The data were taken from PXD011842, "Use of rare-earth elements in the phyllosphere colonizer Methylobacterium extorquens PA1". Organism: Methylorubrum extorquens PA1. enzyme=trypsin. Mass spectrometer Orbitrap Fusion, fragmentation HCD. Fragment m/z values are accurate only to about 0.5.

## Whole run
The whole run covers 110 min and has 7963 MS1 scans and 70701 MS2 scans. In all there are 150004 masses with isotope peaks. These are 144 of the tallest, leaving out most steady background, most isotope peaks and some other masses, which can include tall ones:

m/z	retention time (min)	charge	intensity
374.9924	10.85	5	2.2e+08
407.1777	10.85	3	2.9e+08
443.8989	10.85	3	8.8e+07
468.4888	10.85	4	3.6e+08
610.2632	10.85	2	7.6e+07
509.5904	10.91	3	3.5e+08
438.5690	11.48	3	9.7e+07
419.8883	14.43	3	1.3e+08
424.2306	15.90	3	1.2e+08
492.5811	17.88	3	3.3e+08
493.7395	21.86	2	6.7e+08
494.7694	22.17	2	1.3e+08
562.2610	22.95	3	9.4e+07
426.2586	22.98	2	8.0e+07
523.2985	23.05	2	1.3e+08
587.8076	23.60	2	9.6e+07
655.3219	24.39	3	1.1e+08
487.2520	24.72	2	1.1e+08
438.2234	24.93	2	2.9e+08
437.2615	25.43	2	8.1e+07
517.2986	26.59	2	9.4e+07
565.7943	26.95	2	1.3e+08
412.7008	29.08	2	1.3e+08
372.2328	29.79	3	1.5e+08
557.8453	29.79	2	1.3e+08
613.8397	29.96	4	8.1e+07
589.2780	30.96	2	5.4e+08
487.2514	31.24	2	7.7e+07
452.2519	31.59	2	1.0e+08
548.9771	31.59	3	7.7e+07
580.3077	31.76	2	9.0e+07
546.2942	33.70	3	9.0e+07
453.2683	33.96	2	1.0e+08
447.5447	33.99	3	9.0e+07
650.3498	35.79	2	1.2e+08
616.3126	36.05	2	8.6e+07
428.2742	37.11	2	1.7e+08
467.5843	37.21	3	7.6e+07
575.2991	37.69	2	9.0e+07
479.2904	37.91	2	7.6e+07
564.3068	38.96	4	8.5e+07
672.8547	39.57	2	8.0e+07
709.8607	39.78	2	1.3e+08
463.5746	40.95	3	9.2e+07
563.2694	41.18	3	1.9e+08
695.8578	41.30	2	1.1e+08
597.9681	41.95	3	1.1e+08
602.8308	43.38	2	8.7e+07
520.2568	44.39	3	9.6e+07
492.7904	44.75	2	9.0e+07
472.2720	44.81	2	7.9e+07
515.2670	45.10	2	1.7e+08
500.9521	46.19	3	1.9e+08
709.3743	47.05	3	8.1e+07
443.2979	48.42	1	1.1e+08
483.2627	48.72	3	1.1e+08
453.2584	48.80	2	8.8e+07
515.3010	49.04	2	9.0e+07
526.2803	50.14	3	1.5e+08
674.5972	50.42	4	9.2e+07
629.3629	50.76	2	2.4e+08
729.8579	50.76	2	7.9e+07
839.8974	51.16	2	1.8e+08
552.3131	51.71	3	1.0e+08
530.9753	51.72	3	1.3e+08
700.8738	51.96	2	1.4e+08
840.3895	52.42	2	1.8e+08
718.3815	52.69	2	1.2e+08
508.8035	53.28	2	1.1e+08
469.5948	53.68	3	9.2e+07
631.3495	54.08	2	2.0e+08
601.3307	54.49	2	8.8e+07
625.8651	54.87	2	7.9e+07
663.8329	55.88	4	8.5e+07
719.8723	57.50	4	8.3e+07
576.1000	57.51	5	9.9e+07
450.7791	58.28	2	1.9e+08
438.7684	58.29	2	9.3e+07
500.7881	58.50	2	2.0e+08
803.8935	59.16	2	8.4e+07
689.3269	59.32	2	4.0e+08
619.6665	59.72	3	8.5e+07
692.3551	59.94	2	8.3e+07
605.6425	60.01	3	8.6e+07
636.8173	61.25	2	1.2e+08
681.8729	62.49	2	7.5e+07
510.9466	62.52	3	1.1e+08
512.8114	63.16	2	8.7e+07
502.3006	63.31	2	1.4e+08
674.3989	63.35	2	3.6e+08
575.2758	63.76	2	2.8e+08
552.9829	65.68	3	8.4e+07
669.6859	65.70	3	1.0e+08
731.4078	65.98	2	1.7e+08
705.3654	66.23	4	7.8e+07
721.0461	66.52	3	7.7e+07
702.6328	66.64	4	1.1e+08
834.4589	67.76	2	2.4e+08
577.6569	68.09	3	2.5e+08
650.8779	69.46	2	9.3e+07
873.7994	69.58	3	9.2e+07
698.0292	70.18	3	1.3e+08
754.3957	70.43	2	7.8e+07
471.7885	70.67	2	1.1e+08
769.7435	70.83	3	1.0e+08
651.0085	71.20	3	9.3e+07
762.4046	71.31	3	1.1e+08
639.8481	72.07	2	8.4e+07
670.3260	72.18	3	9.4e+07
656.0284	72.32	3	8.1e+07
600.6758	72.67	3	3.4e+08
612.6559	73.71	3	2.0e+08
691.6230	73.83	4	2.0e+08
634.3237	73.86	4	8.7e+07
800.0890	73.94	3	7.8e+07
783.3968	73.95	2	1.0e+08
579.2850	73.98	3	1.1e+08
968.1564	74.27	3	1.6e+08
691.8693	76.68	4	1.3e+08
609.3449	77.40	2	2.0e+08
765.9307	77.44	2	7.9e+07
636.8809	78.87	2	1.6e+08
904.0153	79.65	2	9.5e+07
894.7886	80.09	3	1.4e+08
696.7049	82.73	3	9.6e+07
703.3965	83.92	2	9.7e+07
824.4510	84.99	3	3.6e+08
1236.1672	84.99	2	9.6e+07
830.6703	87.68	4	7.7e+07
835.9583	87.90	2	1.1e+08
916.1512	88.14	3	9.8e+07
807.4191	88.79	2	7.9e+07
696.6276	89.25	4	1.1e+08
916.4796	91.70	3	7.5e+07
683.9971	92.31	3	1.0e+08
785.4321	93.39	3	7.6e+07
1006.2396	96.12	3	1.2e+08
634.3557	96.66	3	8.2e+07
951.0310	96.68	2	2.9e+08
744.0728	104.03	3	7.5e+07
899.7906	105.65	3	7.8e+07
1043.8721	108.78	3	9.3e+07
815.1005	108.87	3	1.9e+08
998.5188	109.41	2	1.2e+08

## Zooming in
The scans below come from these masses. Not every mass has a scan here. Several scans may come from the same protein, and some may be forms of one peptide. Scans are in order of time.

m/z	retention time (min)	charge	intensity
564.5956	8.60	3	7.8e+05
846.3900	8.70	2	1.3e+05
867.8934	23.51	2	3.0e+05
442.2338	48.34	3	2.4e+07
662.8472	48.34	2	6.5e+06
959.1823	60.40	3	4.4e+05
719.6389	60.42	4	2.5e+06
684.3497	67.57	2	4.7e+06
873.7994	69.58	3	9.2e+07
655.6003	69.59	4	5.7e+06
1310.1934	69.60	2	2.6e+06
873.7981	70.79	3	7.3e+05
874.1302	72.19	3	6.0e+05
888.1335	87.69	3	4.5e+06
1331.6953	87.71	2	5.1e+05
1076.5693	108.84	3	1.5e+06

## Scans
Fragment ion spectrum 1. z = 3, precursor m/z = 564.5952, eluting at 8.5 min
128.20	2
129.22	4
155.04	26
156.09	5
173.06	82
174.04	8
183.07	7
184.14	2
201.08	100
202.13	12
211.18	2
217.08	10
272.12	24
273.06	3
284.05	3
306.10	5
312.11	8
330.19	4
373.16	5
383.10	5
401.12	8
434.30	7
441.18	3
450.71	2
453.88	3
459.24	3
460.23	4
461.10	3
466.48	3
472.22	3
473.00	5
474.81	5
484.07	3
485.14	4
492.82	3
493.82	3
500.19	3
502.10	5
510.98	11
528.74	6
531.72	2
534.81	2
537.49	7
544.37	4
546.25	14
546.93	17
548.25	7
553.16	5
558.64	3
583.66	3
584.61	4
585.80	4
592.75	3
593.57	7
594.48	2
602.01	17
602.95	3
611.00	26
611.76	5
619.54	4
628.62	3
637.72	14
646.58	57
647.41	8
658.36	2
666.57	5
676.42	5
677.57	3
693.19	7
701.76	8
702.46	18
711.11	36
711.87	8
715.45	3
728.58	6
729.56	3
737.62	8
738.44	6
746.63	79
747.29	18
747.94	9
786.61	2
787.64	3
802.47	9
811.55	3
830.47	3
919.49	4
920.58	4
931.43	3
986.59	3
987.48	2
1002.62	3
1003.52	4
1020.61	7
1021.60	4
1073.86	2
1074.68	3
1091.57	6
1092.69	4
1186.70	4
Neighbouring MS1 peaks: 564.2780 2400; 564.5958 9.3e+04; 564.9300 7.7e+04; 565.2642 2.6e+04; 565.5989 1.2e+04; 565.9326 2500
Candidate sequences:
1. AEAEAEATNEKNKSEA, very high, 99%
Source protein: Large ribosomal subunit protein bL25 (rplY, A9W5L4, Methylorubrum extorquens)
Fragment annotation: 173.06: a_2+, 183.07: b_2-H2O+, 201.08: b_2+, 272.12: b_3+, 306.10: y_3+, 401.12: b_4+, 434.30: y_4+, 460.23: y_8++, 472.22: b_5+, 510.98: y_9++, 546.25: y_10++, 548.25: y_5+, 602.01: y_11-H2O++, 611.00: y_11++, 637.72: y_12-H2O++ or y_12-NH3++, 646.58: y_12++, 658.36: y_6-H2O+, 676.42: y_6+, 677.57: y_6+ isotope, 701.76: y_13-H2O++, 711.11: y_13++, 737.62: b_14++ or y_14-H2O++, 746.63: y_14++, 919.49: y_8+, 1020.61: y_9+, 1021.60: y_9+ isotope, 1091.57: y_10+, 1092.69: y_10+ isotope

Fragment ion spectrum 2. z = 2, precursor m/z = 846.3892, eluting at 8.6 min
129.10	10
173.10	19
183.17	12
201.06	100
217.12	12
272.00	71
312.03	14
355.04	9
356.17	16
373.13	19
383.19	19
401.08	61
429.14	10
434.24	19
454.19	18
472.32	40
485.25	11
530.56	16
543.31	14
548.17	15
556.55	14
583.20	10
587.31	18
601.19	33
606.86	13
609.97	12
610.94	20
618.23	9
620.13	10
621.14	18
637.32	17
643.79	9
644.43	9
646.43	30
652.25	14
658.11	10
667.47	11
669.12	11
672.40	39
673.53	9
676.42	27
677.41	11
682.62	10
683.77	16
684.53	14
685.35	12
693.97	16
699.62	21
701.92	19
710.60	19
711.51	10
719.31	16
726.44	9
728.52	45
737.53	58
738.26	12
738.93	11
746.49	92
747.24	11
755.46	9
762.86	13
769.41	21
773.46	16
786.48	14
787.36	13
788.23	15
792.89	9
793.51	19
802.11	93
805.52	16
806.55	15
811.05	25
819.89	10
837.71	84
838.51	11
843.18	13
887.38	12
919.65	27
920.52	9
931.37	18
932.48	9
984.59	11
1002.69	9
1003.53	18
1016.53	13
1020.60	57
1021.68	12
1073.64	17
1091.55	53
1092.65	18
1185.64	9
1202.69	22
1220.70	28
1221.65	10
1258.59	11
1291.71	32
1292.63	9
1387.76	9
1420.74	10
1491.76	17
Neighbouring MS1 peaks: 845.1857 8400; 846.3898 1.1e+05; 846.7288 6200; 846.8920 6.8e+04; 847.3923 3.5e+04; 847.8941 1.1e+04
The same neutral mass as scan 1, at another charge and at about the same time. Recurring here: scan 1's y_5+, y_6+, y_8+, y_9+, y_10+, y_11++, y_12++ and y_14++.
Candidate sequences:
1. AEAEAEATNEKNKSEA, very high, 99%
Source protein: Large ribosomal subunit protein bL25 (rplY, A9W5L4, Methylorubrum extorquens)
Fragment annotation: 173.10: a_2+, 183.17: b_2-H2O+, 201.06: b_2+, 272.00: b_3+, 383.19: b_4-H2O+, 401.08: b_4+, 434.24: y_4+, 454.19: b_5-H2O+, 472.32: b_5+, 548.17: y_5+, 583.20: b_6-H2O+, 601.19: b_6+, 610.94: y_11++, 644.43: a_7+, 646.43: y_12++, 672.40: b_7+, 673.53: b_7+ isotope, 676.42: y_6+, 677.41: y_6+ isotope, 737.53: b_14++ or y_14-H2O++, 746.49: y_14++, 755.46: b_8-H2O+, 773.46: b_8+, 802.11: b_15++ or y_15-H2O++, 805.52: y_7+, 811.05: y_15++, 837.71: prec-H2O++, 887.38: b_9+, 919.65: y_8+, 920.52: y_8+ isotope, 1003.53: y_9-NH3+, 1016.53: b_10+, 1020.60: y_9+, 1021.68: y_9+ isotope, 1073.64: y_10-H2O+, 1091.55: y_10+, 1092.65: y_10+ isotope, 1220.70: y_11+, 1221.65: y_11+ isotope, 1258.59: b_12+, 1291.71: y_12+, 1292.63: y_12+ isotope, 1420.74: y_13+, 1491.76: y_14+

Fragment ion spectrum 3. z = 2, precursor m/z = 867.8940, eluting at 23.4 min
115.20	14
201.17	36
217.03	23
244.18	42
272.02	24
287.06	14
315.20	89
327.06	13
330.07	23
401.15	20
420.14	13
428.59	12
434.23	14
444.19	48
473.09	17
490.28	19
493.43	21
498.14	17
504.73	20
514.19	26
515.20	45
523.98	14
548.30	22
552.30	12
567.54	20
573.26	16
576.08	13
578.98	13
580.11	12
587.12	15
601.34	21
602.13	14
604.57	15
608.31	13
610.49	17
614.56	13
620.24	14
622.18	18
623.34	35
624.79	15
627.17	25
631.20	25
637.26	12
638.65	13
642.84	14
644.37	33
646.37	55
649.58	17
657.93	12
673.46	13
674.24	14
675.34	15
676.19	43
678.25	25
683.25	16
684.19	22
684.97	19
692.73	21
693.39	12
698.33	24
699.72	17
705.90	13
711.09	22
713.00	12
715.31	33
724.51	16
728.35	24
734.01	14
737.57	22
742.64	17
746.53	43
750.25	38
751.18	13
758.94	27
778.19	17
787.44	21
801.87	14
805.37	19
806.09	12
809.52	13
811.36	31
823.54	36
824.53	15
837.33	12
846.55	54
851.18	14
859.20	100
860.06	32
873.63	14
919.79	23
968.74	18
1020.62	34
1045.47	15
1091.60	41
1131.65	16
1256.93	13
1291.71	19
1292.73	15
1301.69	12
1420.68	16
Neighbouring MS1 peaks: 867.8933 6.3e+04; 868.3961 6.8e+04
Compared with scan 2, the neutral mass is about 43.01 Da heavier. Shared peaks include that scan's y_7+, y_9+, y_10+, y_12+, y_12++, y_13+, y_14++ and y_15++. Moved by the same mass: that scan's b_2+ to 244.18, b_3+ to 315.20, b_4+ to 444.19, b_5+ to 515.20, b_6+ to 644.37.
Candidate sequences:
1. [+43.0058]-AEAEAEATNEKNKSEA, high, 90%
Source protein: Large ribosomal subunit protein bL25 (rplY, A9W5L4, Methylorubrum extorquens)
Fragment annotation: 115.20: b_1+, 201.17: y_2-H2O+, 244.18: b_2+, 315.20: b_3+, 434.23: y_4+, 444.19: b_4+, 515.20: b_5+, 548.30: y_5+, 644.37: b_6+, 646.37: y_12++, 711.09: y_13++, 715.31: b_7+, 746.53: y_14++, 787.44: y_7-H2O+, 805.37: y_7+, 811.36: y_15++, 823.54: b_15++, 859.20: prec-H2O++, 1020.62: y_9+, 1091.60: y_10+, 1291.71: y_12+, 1292.73: y_12+ isotope, 1301.69: b_12+, 1420.68: y_13+

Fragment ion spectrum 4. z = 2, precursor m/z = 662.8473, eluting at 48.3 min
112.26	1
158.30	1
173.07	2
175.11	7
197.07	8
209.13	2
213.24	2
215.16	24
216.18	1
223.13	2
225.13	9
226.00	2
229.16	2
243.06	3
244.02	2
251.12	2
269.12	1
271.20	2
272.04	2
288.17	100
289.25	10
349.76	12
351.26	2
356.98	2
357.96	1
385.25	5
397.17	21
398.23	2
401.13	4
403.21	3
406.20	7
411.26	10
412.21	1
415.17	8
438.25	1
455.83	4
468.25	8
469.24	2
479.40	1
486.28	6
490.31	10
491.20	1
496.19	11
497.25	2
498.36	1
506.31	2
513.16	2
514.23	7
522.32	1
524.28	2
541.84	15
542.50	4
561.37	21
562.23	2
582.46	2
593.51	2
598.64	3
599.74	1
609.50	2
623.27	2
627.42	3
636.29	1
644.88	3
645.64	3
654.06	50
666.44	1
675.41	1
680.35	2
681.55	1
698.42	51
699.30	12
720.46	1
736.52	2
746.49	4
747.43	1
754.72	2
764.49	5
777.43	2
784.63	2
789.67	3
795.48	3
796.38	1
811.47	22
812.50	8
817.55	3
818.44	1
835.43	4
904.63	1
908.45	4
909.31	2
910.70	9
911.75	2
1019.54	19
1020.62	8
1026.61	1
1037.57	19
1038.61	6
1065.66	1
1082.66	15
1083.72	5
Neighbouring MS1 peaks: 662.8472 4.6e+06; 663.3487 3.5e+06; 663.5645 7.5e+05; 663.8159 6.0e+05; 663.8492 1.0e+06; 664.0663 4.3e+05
Candidate sequences:
1. EIGDVIHASDLR, very high, 99%
Source protein: Large ribosomal subunit protein bL25 (rplY, A9W5L4, Methylorubrum extorquens)
Fragment annotation: 175.11: y_1+, 215.16: a_2+, 225.13: b_2-H2O+, 243.06: b_2+, 271.20: y_2-NH3+, 288.17: y_2+, 349.76: y_6++, 385.25: y_3-H2O+, 397.17: b_4-H2O+, 398.23: b_4-H2O+ isotope, 403.21: y_3+, 415.17: b_4+, 455.83: y_8++, 486.28: a_5+, 490.31: y_4+, 491.20: y_4+ isotope, 496.19: b_5-H2O+, 514.23: b_5+, 541.84: y_10++, 561.37: y_5+, 562.23: y_5+ isotope, 627.42: b_6+, 654.06: prec-H2O++, 698.42: y_6+, 699.30: y_6+ isotope, 736.52: a_7+, 746.49: b_7-H2O+, 747.43: b_7-H2O+ isotope, 764.49: b_7+, 811.47: y_7+, 812.50: y_7+ isotope, 817.55: b_8-H2O+, 818.44: b_8-H2O+ isotope, 835.43: b_8+, 910.70: y_8+, 911.75: y_8+ isotope, 1019.54: b_10-H2O+, 1020.62: b_10-H2O+ isotope, 1037.57: b_10+, 1038.61: b_10+ isotope, 1082.66: y_10+, 1083.72: y_10+ isotope

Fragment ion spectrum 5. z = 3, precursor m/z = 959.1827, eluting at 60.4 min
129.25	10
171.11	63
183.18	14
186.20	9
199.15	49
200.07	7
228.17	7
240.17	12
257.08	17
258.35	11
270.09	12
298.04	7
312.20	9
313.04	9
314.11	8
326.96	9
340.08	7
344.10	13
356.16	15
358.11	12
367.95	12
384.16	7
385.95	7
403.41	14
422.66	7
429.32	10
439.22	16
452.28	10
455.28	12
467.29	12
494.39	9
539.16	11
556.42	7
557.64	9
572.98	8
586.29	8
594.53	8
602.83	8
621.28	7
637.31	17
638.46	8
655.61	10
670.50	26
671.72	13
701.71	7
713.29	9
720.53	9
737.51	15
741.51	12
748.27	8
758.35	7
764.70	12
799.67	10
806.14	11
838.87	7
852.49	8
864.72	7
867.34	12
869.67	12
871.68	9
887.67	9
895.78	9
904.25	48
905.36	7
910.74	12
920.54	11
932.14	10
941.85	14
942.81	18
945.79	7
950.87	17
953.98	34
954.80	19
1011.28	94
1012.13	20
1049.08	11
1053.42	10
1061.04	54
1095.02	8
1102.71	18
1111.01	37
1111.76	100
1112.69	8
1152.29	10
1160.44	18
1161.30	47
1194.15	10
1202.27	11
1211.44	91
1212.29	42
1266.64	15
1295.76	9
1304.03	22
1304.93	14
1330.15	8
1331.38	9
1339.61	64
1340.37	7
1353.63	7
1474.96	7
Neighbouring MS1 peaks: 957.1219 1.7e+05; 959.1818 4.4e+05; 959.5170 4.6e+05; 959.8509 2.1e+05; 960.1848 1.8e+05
Candidate sequences:
1. VVAGQTVTVDVPVHFVNEDQAPGIKQK, very high, 99%
Source protein: Large ribosomal subunit protein bL25 (rplY, A9W5L4, Methylorubrum extorquens)
Fragment annotation: 171.11: a_2+, 199.15: b_2+, 228.17: b_5++, 257.08: y_2-H2O+, 270.09: b_3+, 403.41: y_3+, 455.28: b_5+, 637.31: b_7-H2O+, 638.46: b_7-H2O+ isotope, 670.50: y_6+, 737.51: y_13++, 741.51: y_7+, 806.14: y_14++, 852.49: y_8-NH3+, 869.67: y_8+ or y_24+++, 904.25: y_16++, 910.74: b_26+++, 953.98: y_17++, 1011.28: y_18++, 1061.04: y_19++, 1111.01: y_20++, 1211.44: y_22++, 1304.03: y_24++, 1339.61: y_25++

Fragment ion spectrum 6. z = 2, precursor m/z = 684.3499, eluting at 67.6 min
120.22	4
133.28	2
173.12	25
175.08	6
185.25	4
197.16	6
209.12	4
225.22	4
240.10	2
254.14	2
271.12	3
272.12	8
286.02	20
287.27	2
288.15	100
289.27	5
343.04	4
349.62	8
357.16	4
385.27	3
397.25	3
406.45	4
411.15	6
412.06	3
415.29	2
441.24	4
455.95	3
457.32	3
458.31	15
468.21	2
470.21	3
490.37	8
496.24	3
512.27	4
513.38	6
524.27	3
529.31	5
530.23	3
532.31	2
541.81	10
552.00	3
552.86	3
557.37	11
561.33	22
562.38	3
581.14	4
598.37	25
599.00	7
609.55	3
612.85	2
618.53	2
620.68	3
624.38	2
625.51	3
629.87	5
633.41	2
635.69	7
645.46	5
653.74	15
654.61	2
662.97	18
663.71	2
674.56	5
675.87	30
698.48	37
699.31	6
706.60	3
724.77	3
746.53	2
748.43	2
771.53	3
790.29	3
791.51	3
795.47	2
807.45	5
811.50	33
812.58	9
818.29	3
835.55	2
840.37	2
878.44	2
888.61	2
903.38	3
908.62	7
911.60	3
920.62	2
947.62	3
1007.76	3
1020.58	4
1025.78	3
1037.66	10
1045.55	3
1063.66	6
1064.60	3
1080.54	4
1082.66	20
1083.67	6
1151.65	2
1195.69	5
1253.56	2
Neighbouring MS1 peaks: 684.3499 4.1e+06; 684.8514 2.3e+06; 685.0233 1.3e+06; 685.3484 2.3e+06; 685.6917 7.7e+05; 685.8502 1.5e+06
Relative to scan 4, the neutral mass is about 43.01 Da heavier. Recurring here: scan 4's y_2+, y_4+, y_5+, y_6+, y_7+, y_10+ and y_10++. Moved by the same mass: scan 4's b_2+ to 286.02, b_4+ to 458.31, b_5+ to 557.37, b_7+ to 807.45, b_8+ to 878.44.
Candidate sequences:
1. [+43.0058]-EIGDVIHASDLR, high, 90%
Source protein: Large ribosomal subunit protein bL25 (rplY, A9W5L4, Methylorubrum extorquens)
Fragment annotation: 173.12: b_1+, 286.02: b_2+, 288.15: y_2+, 385.27: y_3-H2O+, 458.31: b_4+, 490.37: y_4+, 529.31: a_5+, 541.81: y_10++, 557.37: b_5+, 561.33: y_5+, 562.38: y_5+ isotope, 598.37: y_11++, 698.48: y_6+, 699.31: y_6+ isotope, 807.45: b_7+, 811.50: y_7+, 812.58: y_7+ isotope, 878.44: b_8+, 947.62: b_9-H2O+, 1080.54: b_10+, 1082.66: y_10+, 1083.67: y_10+ isotope, 1195.69: y_11+

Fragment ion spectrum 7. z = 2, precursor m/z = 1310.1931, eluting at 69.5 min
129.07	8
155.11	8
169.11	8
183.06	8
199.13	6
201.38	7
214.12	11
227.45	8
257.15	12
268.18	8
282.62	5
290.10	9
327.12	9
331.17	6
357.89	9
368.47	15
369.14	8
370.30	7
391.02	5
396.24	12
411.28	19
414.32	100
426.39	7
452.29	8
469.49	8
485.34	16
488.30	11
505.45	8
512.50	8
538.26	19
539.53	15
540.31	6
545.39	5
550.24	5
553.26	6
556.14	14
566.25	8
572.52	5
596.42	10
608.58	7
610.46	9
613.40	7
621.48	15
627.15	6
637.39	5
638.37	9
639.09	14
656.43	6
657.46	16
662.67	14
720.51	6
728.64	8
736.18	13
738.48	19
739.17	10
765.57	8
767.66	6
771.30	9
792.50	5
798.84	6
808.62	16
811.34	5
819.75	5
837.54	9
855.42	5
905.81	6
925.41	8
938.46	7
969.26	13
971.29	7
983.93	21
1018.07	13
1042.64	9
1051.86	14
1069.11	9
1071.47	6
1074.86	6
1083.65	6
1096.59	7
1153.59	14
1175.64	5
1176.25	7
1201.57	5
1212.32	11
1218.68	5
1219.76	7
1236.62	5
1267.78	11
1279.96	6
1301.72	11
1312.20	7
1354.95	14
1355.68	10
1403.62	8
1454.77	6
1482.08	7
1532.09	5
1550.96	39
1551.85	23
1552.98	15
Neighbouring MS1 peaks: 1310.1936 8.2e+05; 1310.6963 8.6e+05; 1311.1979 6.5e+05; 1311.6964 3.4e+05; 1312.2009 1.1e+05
Compared with scan 5, the neutral mass is about 256.15 Da lighter. Recurring here: scan 5's b_2+. Moved by the same mass, divided by the ion's charge: that scan's y_6+ to 414.32 (y_4+ here), y_7+ to 485.34 (y_5+ here), y_24++ to 1175.64 (y_22++ here).
Candidate sequences:
1. VVAGQTVTVDVPVHFVNEDQAPGIK, very high, 99%
Source protein: Large ribosomal subunit protein bL25 (rplY, A9W5L4, Methylorubrum extorquens)
Fragment annotation: 129.07: y_1-H2O+, 199.13: b_2+, 327.12: b_4+, 396.24: y_4-H2O+, 414.32: y_4+, 485.34: y_5+, 538.26: b_6-H2O+, 556.14: b_6+, 596.42: y_6-NH3+, 613.40: y_6+, 637.39: b_7-H2O+, 638.37: b_7-NH3+, 728.64: y_7+ or a_8+, 738.48: b_8-H2O+, 837.54: b_9-H2O+, 855.42: b_9+, 1175.64: y_22++, 1354.95: y_12+, 1550.96: y_14+, 1551.85: y_14+ isotope

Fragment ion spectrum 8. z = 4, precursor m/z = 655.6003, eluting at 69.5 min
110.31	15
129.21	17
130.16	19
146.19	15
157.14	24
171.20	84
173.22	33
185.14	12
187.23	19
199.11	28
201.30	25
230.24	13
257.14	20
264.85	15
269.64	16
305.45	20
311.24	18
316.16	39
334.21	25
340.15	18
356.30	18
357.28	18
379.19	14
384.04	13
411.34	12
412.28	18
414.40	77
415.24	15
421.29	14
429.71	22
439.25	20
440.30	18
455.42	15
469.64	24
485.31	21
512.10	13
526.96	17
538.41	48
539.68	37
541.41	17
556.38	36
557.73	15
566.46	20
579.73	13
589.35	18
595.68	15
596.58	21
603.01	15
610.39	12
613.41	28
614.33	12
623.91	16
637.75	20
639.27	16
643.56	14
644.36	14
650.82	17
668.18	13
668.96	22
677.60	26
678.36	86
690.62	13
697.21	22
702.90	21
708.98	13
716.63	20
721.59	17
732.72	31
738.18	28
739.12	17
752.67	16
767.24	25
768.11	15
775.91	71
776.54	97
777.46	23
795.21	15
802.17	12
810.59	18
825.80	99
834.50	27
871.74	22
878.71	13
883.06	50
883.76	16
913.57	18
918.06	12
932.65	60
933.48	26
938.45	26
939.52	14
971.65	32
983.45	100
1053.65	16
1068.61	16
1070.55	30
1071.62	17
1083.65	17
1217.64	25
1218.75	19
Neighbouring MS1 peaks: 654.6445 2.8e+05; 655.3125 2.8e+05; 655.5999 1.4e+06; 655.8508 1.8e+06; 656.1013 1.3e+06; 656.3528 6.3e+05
The same neutral mass as scan 7, in a different charge state and at about the same time. Recurring here: scan 7's b_2+, b_6+, y_4+, y_5+ and y_6+.
Candidate sequences:
1. VVAGQTVTVDVPVHFVNEDQAPGIK, very high, 99%
Source protein: Large ribosomal subunit protein bL25 (rplY, A9W5L4, Methylorubrum extorquens)
Fragment annotation: 130.16: y_1-NH3+, 171.20: a_2+, 199.11: b_2+, 414.40: y_4+, 415.24: y_4+ isotope, 485.31: y_5+, 538.41: b_6-H2O+, 556.38: b_6+, 613.41: y_6+, 614.33: y_6+ isotope, 775.91: y_14++, 825.80: y_15++, 883.06: y_16++, 932.65: y_17++, 971.65: y_9+, 983.45: y_18++, 1070.55: y_10+, 1071.62: y_10+ isotope, 1217.64: y_11+, 1218.75: y_11+ isotope

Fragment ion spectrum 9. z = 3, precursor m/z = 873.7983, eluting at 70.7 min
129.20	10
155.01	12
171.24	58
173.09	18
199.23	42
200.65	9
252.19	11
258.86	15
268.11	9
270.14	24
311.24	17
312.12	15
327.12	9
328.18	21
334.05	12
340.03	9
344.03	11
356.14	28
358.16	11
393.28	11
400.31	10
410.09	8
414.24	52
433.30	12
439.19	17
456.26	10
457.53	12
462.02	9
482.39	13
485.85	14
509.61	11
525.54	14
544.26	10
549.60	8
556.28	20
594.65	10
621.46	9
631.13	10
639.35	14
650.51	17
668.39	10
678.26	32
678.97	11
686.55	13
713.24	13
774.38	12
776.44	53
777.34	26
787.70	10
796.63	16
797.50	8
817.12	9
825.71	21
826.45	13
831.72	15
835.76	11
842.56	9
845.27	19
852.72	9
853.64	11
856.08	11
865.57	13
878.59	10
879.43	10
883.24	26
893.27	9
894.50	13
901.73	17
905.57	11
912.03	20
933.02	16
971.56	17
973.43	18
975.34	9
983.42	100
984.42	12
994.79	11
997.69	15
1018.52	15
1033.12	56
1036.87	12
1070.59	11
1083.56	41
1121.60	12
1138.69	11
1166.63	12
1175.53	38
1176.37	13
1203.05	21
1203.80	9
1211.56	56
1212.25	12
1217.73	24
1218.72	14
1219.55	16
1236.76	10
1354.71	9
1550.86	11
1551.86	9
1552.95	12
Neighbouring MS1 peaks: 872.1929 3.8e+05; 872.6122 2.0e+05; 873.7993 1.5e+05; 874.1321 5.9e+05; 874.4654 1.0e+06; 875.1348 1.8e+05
The same neutral mass as scan 8, at another charge. The peaks in common include scan 8's b_6+, y_4+, y_9+, y_10+, y_11+, y_15++, y_16++ and y_18++.
Candidate sequences:
1. VVAGQTVTVDVPVHFVNEDQAPGIK, very high, 99%
Source protein: Large ribosomal subunit protein bL25 (rplY, A9W5L4, Methylorubrum extorquens)
Fragment annotation: 171.24: a_2+, 199.23: b_2+, 252.19: b_3-H2O+, 270.14: b_3+, 327.12: b_4+, 414.24: y_4+, 556.28: b_6+, 678.26: y_12++, 825.71: y_15++, 883.24: y_16++, 971.56: y_9+, 983.42: y_18++, 1070.59: y_10+, 1083.56: y_20++, 1166.63: b_12+, 1175.53: y_22++, 1211.56: y_23++, 1217.73: y_11+, 1218.72: y_11+ isotope, 1354.71: y_12+, 1550.86: y_14+, 1551.86: y_14+ isotope

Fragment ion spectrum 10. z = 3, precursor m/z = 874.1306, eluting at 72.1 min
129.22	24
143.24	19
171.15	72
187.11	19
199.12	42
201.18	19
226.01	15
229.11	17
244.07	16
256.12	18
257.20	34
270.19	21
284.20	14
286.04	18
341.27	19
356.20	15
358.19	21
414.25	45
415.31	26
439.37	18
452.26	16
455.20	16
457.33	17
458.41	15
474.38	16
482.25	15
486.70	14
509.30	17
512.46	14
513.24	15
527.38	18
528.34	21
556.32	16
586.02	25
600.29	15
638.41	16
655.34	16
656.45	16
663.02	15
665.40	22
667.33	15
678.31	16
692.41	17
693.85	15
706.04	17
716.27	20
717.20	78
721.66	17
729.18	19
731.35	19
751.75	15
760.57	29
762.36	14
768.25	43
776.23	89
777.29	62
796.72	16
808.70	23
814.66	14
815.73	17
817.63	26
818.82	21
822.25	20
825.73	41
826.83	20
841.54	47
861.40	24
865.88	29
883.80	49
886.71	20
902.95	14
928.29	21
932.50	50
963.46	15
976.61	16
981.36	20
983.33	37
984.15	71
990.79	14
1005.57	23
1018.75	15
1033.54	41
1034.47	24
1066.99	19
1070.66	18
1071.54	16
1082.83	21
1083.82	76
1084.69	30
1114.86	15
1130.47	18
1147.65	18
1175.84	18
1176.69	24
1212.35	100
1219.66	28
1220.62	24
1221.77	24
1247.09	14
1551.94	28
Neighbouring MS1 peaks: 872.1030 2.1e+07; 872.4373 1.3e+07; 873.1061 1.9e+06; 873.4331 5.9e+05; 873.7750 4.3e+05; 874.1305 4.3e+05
Against scan 9, this peptide measures about 1.00 Da heavier. Shared peaks include scan 9's b_2+, b_3+, b_6+, y_4+, y_12++, y_18++ and y_20++.
Candidate sequences:
1. VVAGQTVTVDVPVHFVNEDQ[+0.9840]APGIK, low, 60%
2. VVAGQTVTVDVPVHFVN[+0.9840]EDQAPGIK, very low, 30%
Positional isomers that this scan does not fully resolve.
Source protein: Large ribosomal subunit protein bL25 (rplY, A9W5L4, Methylorubrum extorquens)
Fragment annotation for the first candidate: 171.15: a_2+, 199.12: b_2+, 270.19: b_3+, 414.25: y_4+, 455.20: b_5+, 556.32: b_6+, 638.41: b_7-NH3+, 655.34: b_7+, 678.31: y_12++, 729.18: y_7+, 776.23: y_14++, 841.54: y_24+++, 883.80: y_16++, 983.33: y_18++, 1083.82: y_20++, 1147.65: y_21++, 1551.94: y_14+

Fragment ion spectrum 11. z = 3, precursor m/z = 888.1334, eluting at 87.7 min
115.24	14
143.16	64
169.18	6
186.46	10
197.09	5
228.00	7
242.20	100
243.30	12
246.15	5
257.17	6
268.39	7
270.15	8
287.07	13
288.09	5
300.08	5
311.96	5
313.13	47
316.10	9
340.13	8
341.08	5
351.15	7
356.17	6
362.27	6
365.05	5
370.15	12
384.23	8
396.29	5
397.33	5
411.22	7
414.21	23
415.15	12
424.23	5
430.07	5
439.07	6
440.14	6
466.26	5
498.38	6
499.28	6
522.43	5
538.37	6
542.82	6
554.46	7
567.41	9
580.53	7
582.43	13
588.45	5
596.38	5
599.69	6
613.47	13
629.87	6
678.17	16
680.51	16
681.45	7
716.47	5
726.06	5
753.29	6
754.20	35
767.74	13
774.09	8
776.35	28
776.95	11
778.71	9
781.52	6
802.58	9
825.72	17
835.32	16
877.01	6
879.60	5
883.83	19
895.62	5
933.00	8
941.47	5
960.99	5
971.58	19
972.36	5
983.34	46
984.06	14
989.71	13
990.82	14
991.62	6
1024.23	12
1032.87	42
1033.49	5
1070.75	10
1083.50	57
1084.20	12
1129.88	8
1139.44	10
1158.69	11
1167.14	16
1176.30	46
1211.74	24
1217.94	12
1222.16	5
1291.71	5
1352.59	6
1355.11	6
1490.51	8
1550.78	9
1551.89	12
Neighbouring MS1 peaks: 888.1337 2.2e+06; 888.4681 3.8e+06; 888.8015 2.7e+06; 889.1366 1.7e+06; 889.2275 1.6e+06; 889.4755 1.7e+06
Relative to scan 9, the neutral mass is about 43.01 Da heavier. The peaks in common include that scan's y_4+, y_9+, y_10+, y_12++, y_14+, y_15++, y_18++ and y_20++. Shifted by that mass: that scan's b_2+ to 242.20, b_3+ to 313.13, b_4+ to 370.15.
Candidate sequences:
1. [+43.0058]-VVAGQTVTVDVPVHFVNEDQAPGIK, high, 90%
Source protein: Large ribosomal subunit protein bL25 (rplY, A9W5L4, Methylorubrum extorquens)
Fragment annotation: 143.16: b_1+, 242.20: b_2+, 313.13: b_3+, 370.15: b_4+, 396.29: y_4-H2O+, 397.33: y_4-NH3+, 414.21: y_4+, 498.38: b_5+, 582.43: b_6-NH3+, 613.47: y_6+, 678.17: y_12++, 680.51: b_7-H2O+, 776.35: y_14++, 781.52: b_8-H2O+, 825.72: y_15++, 971.58: y_9+, 983.34: y_18++, 1032.87: y_19++, 1070.75: y_10+, 1083.50: y_20++, 1291.71: b_13-NH3+, 1550.78: y_14+

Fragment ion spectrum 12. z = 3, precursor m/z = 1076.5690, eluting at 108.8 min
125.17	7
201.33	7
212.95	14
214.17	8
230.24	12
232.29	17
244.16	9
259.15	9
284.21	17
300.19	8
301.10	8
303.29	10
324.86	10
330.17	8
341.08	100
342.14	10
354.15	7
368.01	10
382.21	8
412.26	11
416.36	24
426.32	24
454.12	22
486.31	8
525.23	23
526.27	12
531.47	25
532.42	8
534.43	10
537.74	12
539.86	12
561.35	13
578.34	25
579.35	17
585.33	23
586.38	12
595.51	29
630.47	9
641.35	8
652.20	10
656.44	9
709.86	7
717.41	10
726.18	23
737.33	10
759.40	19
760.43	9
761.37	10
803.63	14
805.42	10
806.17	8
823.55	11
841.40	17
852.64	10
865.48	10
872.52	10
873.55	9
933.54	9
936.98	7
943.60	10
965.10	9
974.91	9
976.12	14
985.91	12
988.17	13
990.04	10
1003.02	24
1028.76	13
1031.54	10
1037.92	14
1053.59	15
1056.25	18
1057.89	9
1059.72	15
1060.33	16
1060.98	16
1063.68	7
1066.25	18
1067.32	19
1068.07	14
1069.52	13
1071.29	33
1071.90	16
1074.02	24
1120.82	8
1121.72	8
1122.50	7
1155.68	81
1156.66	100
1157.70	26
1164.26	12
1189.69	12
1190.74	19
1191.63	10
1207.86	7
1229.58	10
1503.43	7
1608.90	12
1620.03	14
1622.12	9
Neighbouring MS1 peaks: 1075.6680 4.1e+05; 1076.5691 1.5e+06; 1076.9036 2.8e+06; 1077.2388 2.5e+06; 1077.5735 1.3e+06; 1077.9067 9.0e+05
Candidate sequences:
1. [+43.0058]-GGTLNVALHTLSLEVAPDQIPDAIEVDLAGR, high, 90%
Source protein: Large ribosomal subunit protein bL25 (rplY, A9W5L4, Methylorubrum extorquens)
Fragment annotation: 232.29: y_2+, 259.15: b_3+, 303.29: y_3+, 354.15: b_4-H2O+, 416.36: y_4+, 454.12: b_9++, 486.31: b_5+, 531.47: y_5+, 532.42: y_5+ isotope, 578.34: y_11++, 585.33: b_6+, 630.47: y_6+, 656.44: b_7+, 759.40: y_7+, 760.43: y_7+ isotope, 872.52: y_8+, 943.60: y_9+, 1120.82: b_11+, 1155.68: y_11+, 1189.69: b_12-H2O+, 1190.74: b_12-NH3+, 1191.63: b_12-NH3+ isotope, 1207.86: b_12+, 1608.90: y_15+, 1620.03: b_16+

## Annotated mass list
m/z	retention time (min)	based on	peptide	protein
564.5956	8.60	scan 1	AEAEAEATNEKNKSEA	rplY
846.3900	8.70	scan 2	AEAEAEATNEKNKSEA	rplY
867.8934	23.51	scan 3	[+43.0058]-AEAEAEATNEKNKSEA	rplY
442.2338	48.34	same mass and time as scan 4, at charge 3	EIGDVIHASDLR	rplY
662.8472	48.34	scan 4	EIGDVIHASDLR	rplY
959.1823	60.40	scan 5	VVAGQTVTVDVPVHFVNEDQAPGIKQK	rplY
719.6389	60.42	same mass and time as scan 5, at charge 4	VVAGQTVTVDVPVHFVNEDQAPGIKQK	rplY
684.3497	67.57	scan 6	[+43.0058]-EIGDVIHASDLR	rplY
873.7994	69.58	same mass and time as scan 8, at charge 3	VVAGQTVTVDVPVHFVNEDQAPGIK	rplY
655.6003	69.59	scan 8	VVAGQTVTVDVPVHFVNEDQAPGIK	rplY
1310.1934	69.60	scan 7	VVAGQTVTVDVPVHFVNEDQAPGIK	rplY
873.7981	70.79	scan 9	VVAGQTVTVDVPVHFVNEDQAPGIK	rplY
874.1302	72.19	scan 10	VVAGQTVTVDVPVHFVNEDQ[+0.9840]APGIK (site uncertain)	rplY
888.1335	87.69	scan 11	[+43.0058]-VVAGQTVTVDVPVHFVNEDQAPGIK	rplY
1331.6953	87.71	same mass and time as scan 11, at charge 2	[+43.0058]-VVAGQTVTVDVPVHFVNEDQAPGIK	rplY
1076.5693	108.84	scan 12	[+43.0058]-GGTLNVALHTLSLEVAPDQIPDAIEVDLAGR	rplY

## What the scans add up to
- Scans 1, 2, 3, 4, 5, 6, 7, 8, 9, 10, 11 and 12: 5 peptides of Large ribosomal subunit protein bL25 (rplY, A9W5L4, Methylorubrum extorquens). These scans cover residues 97-166 and 213-228 of its 228 residues.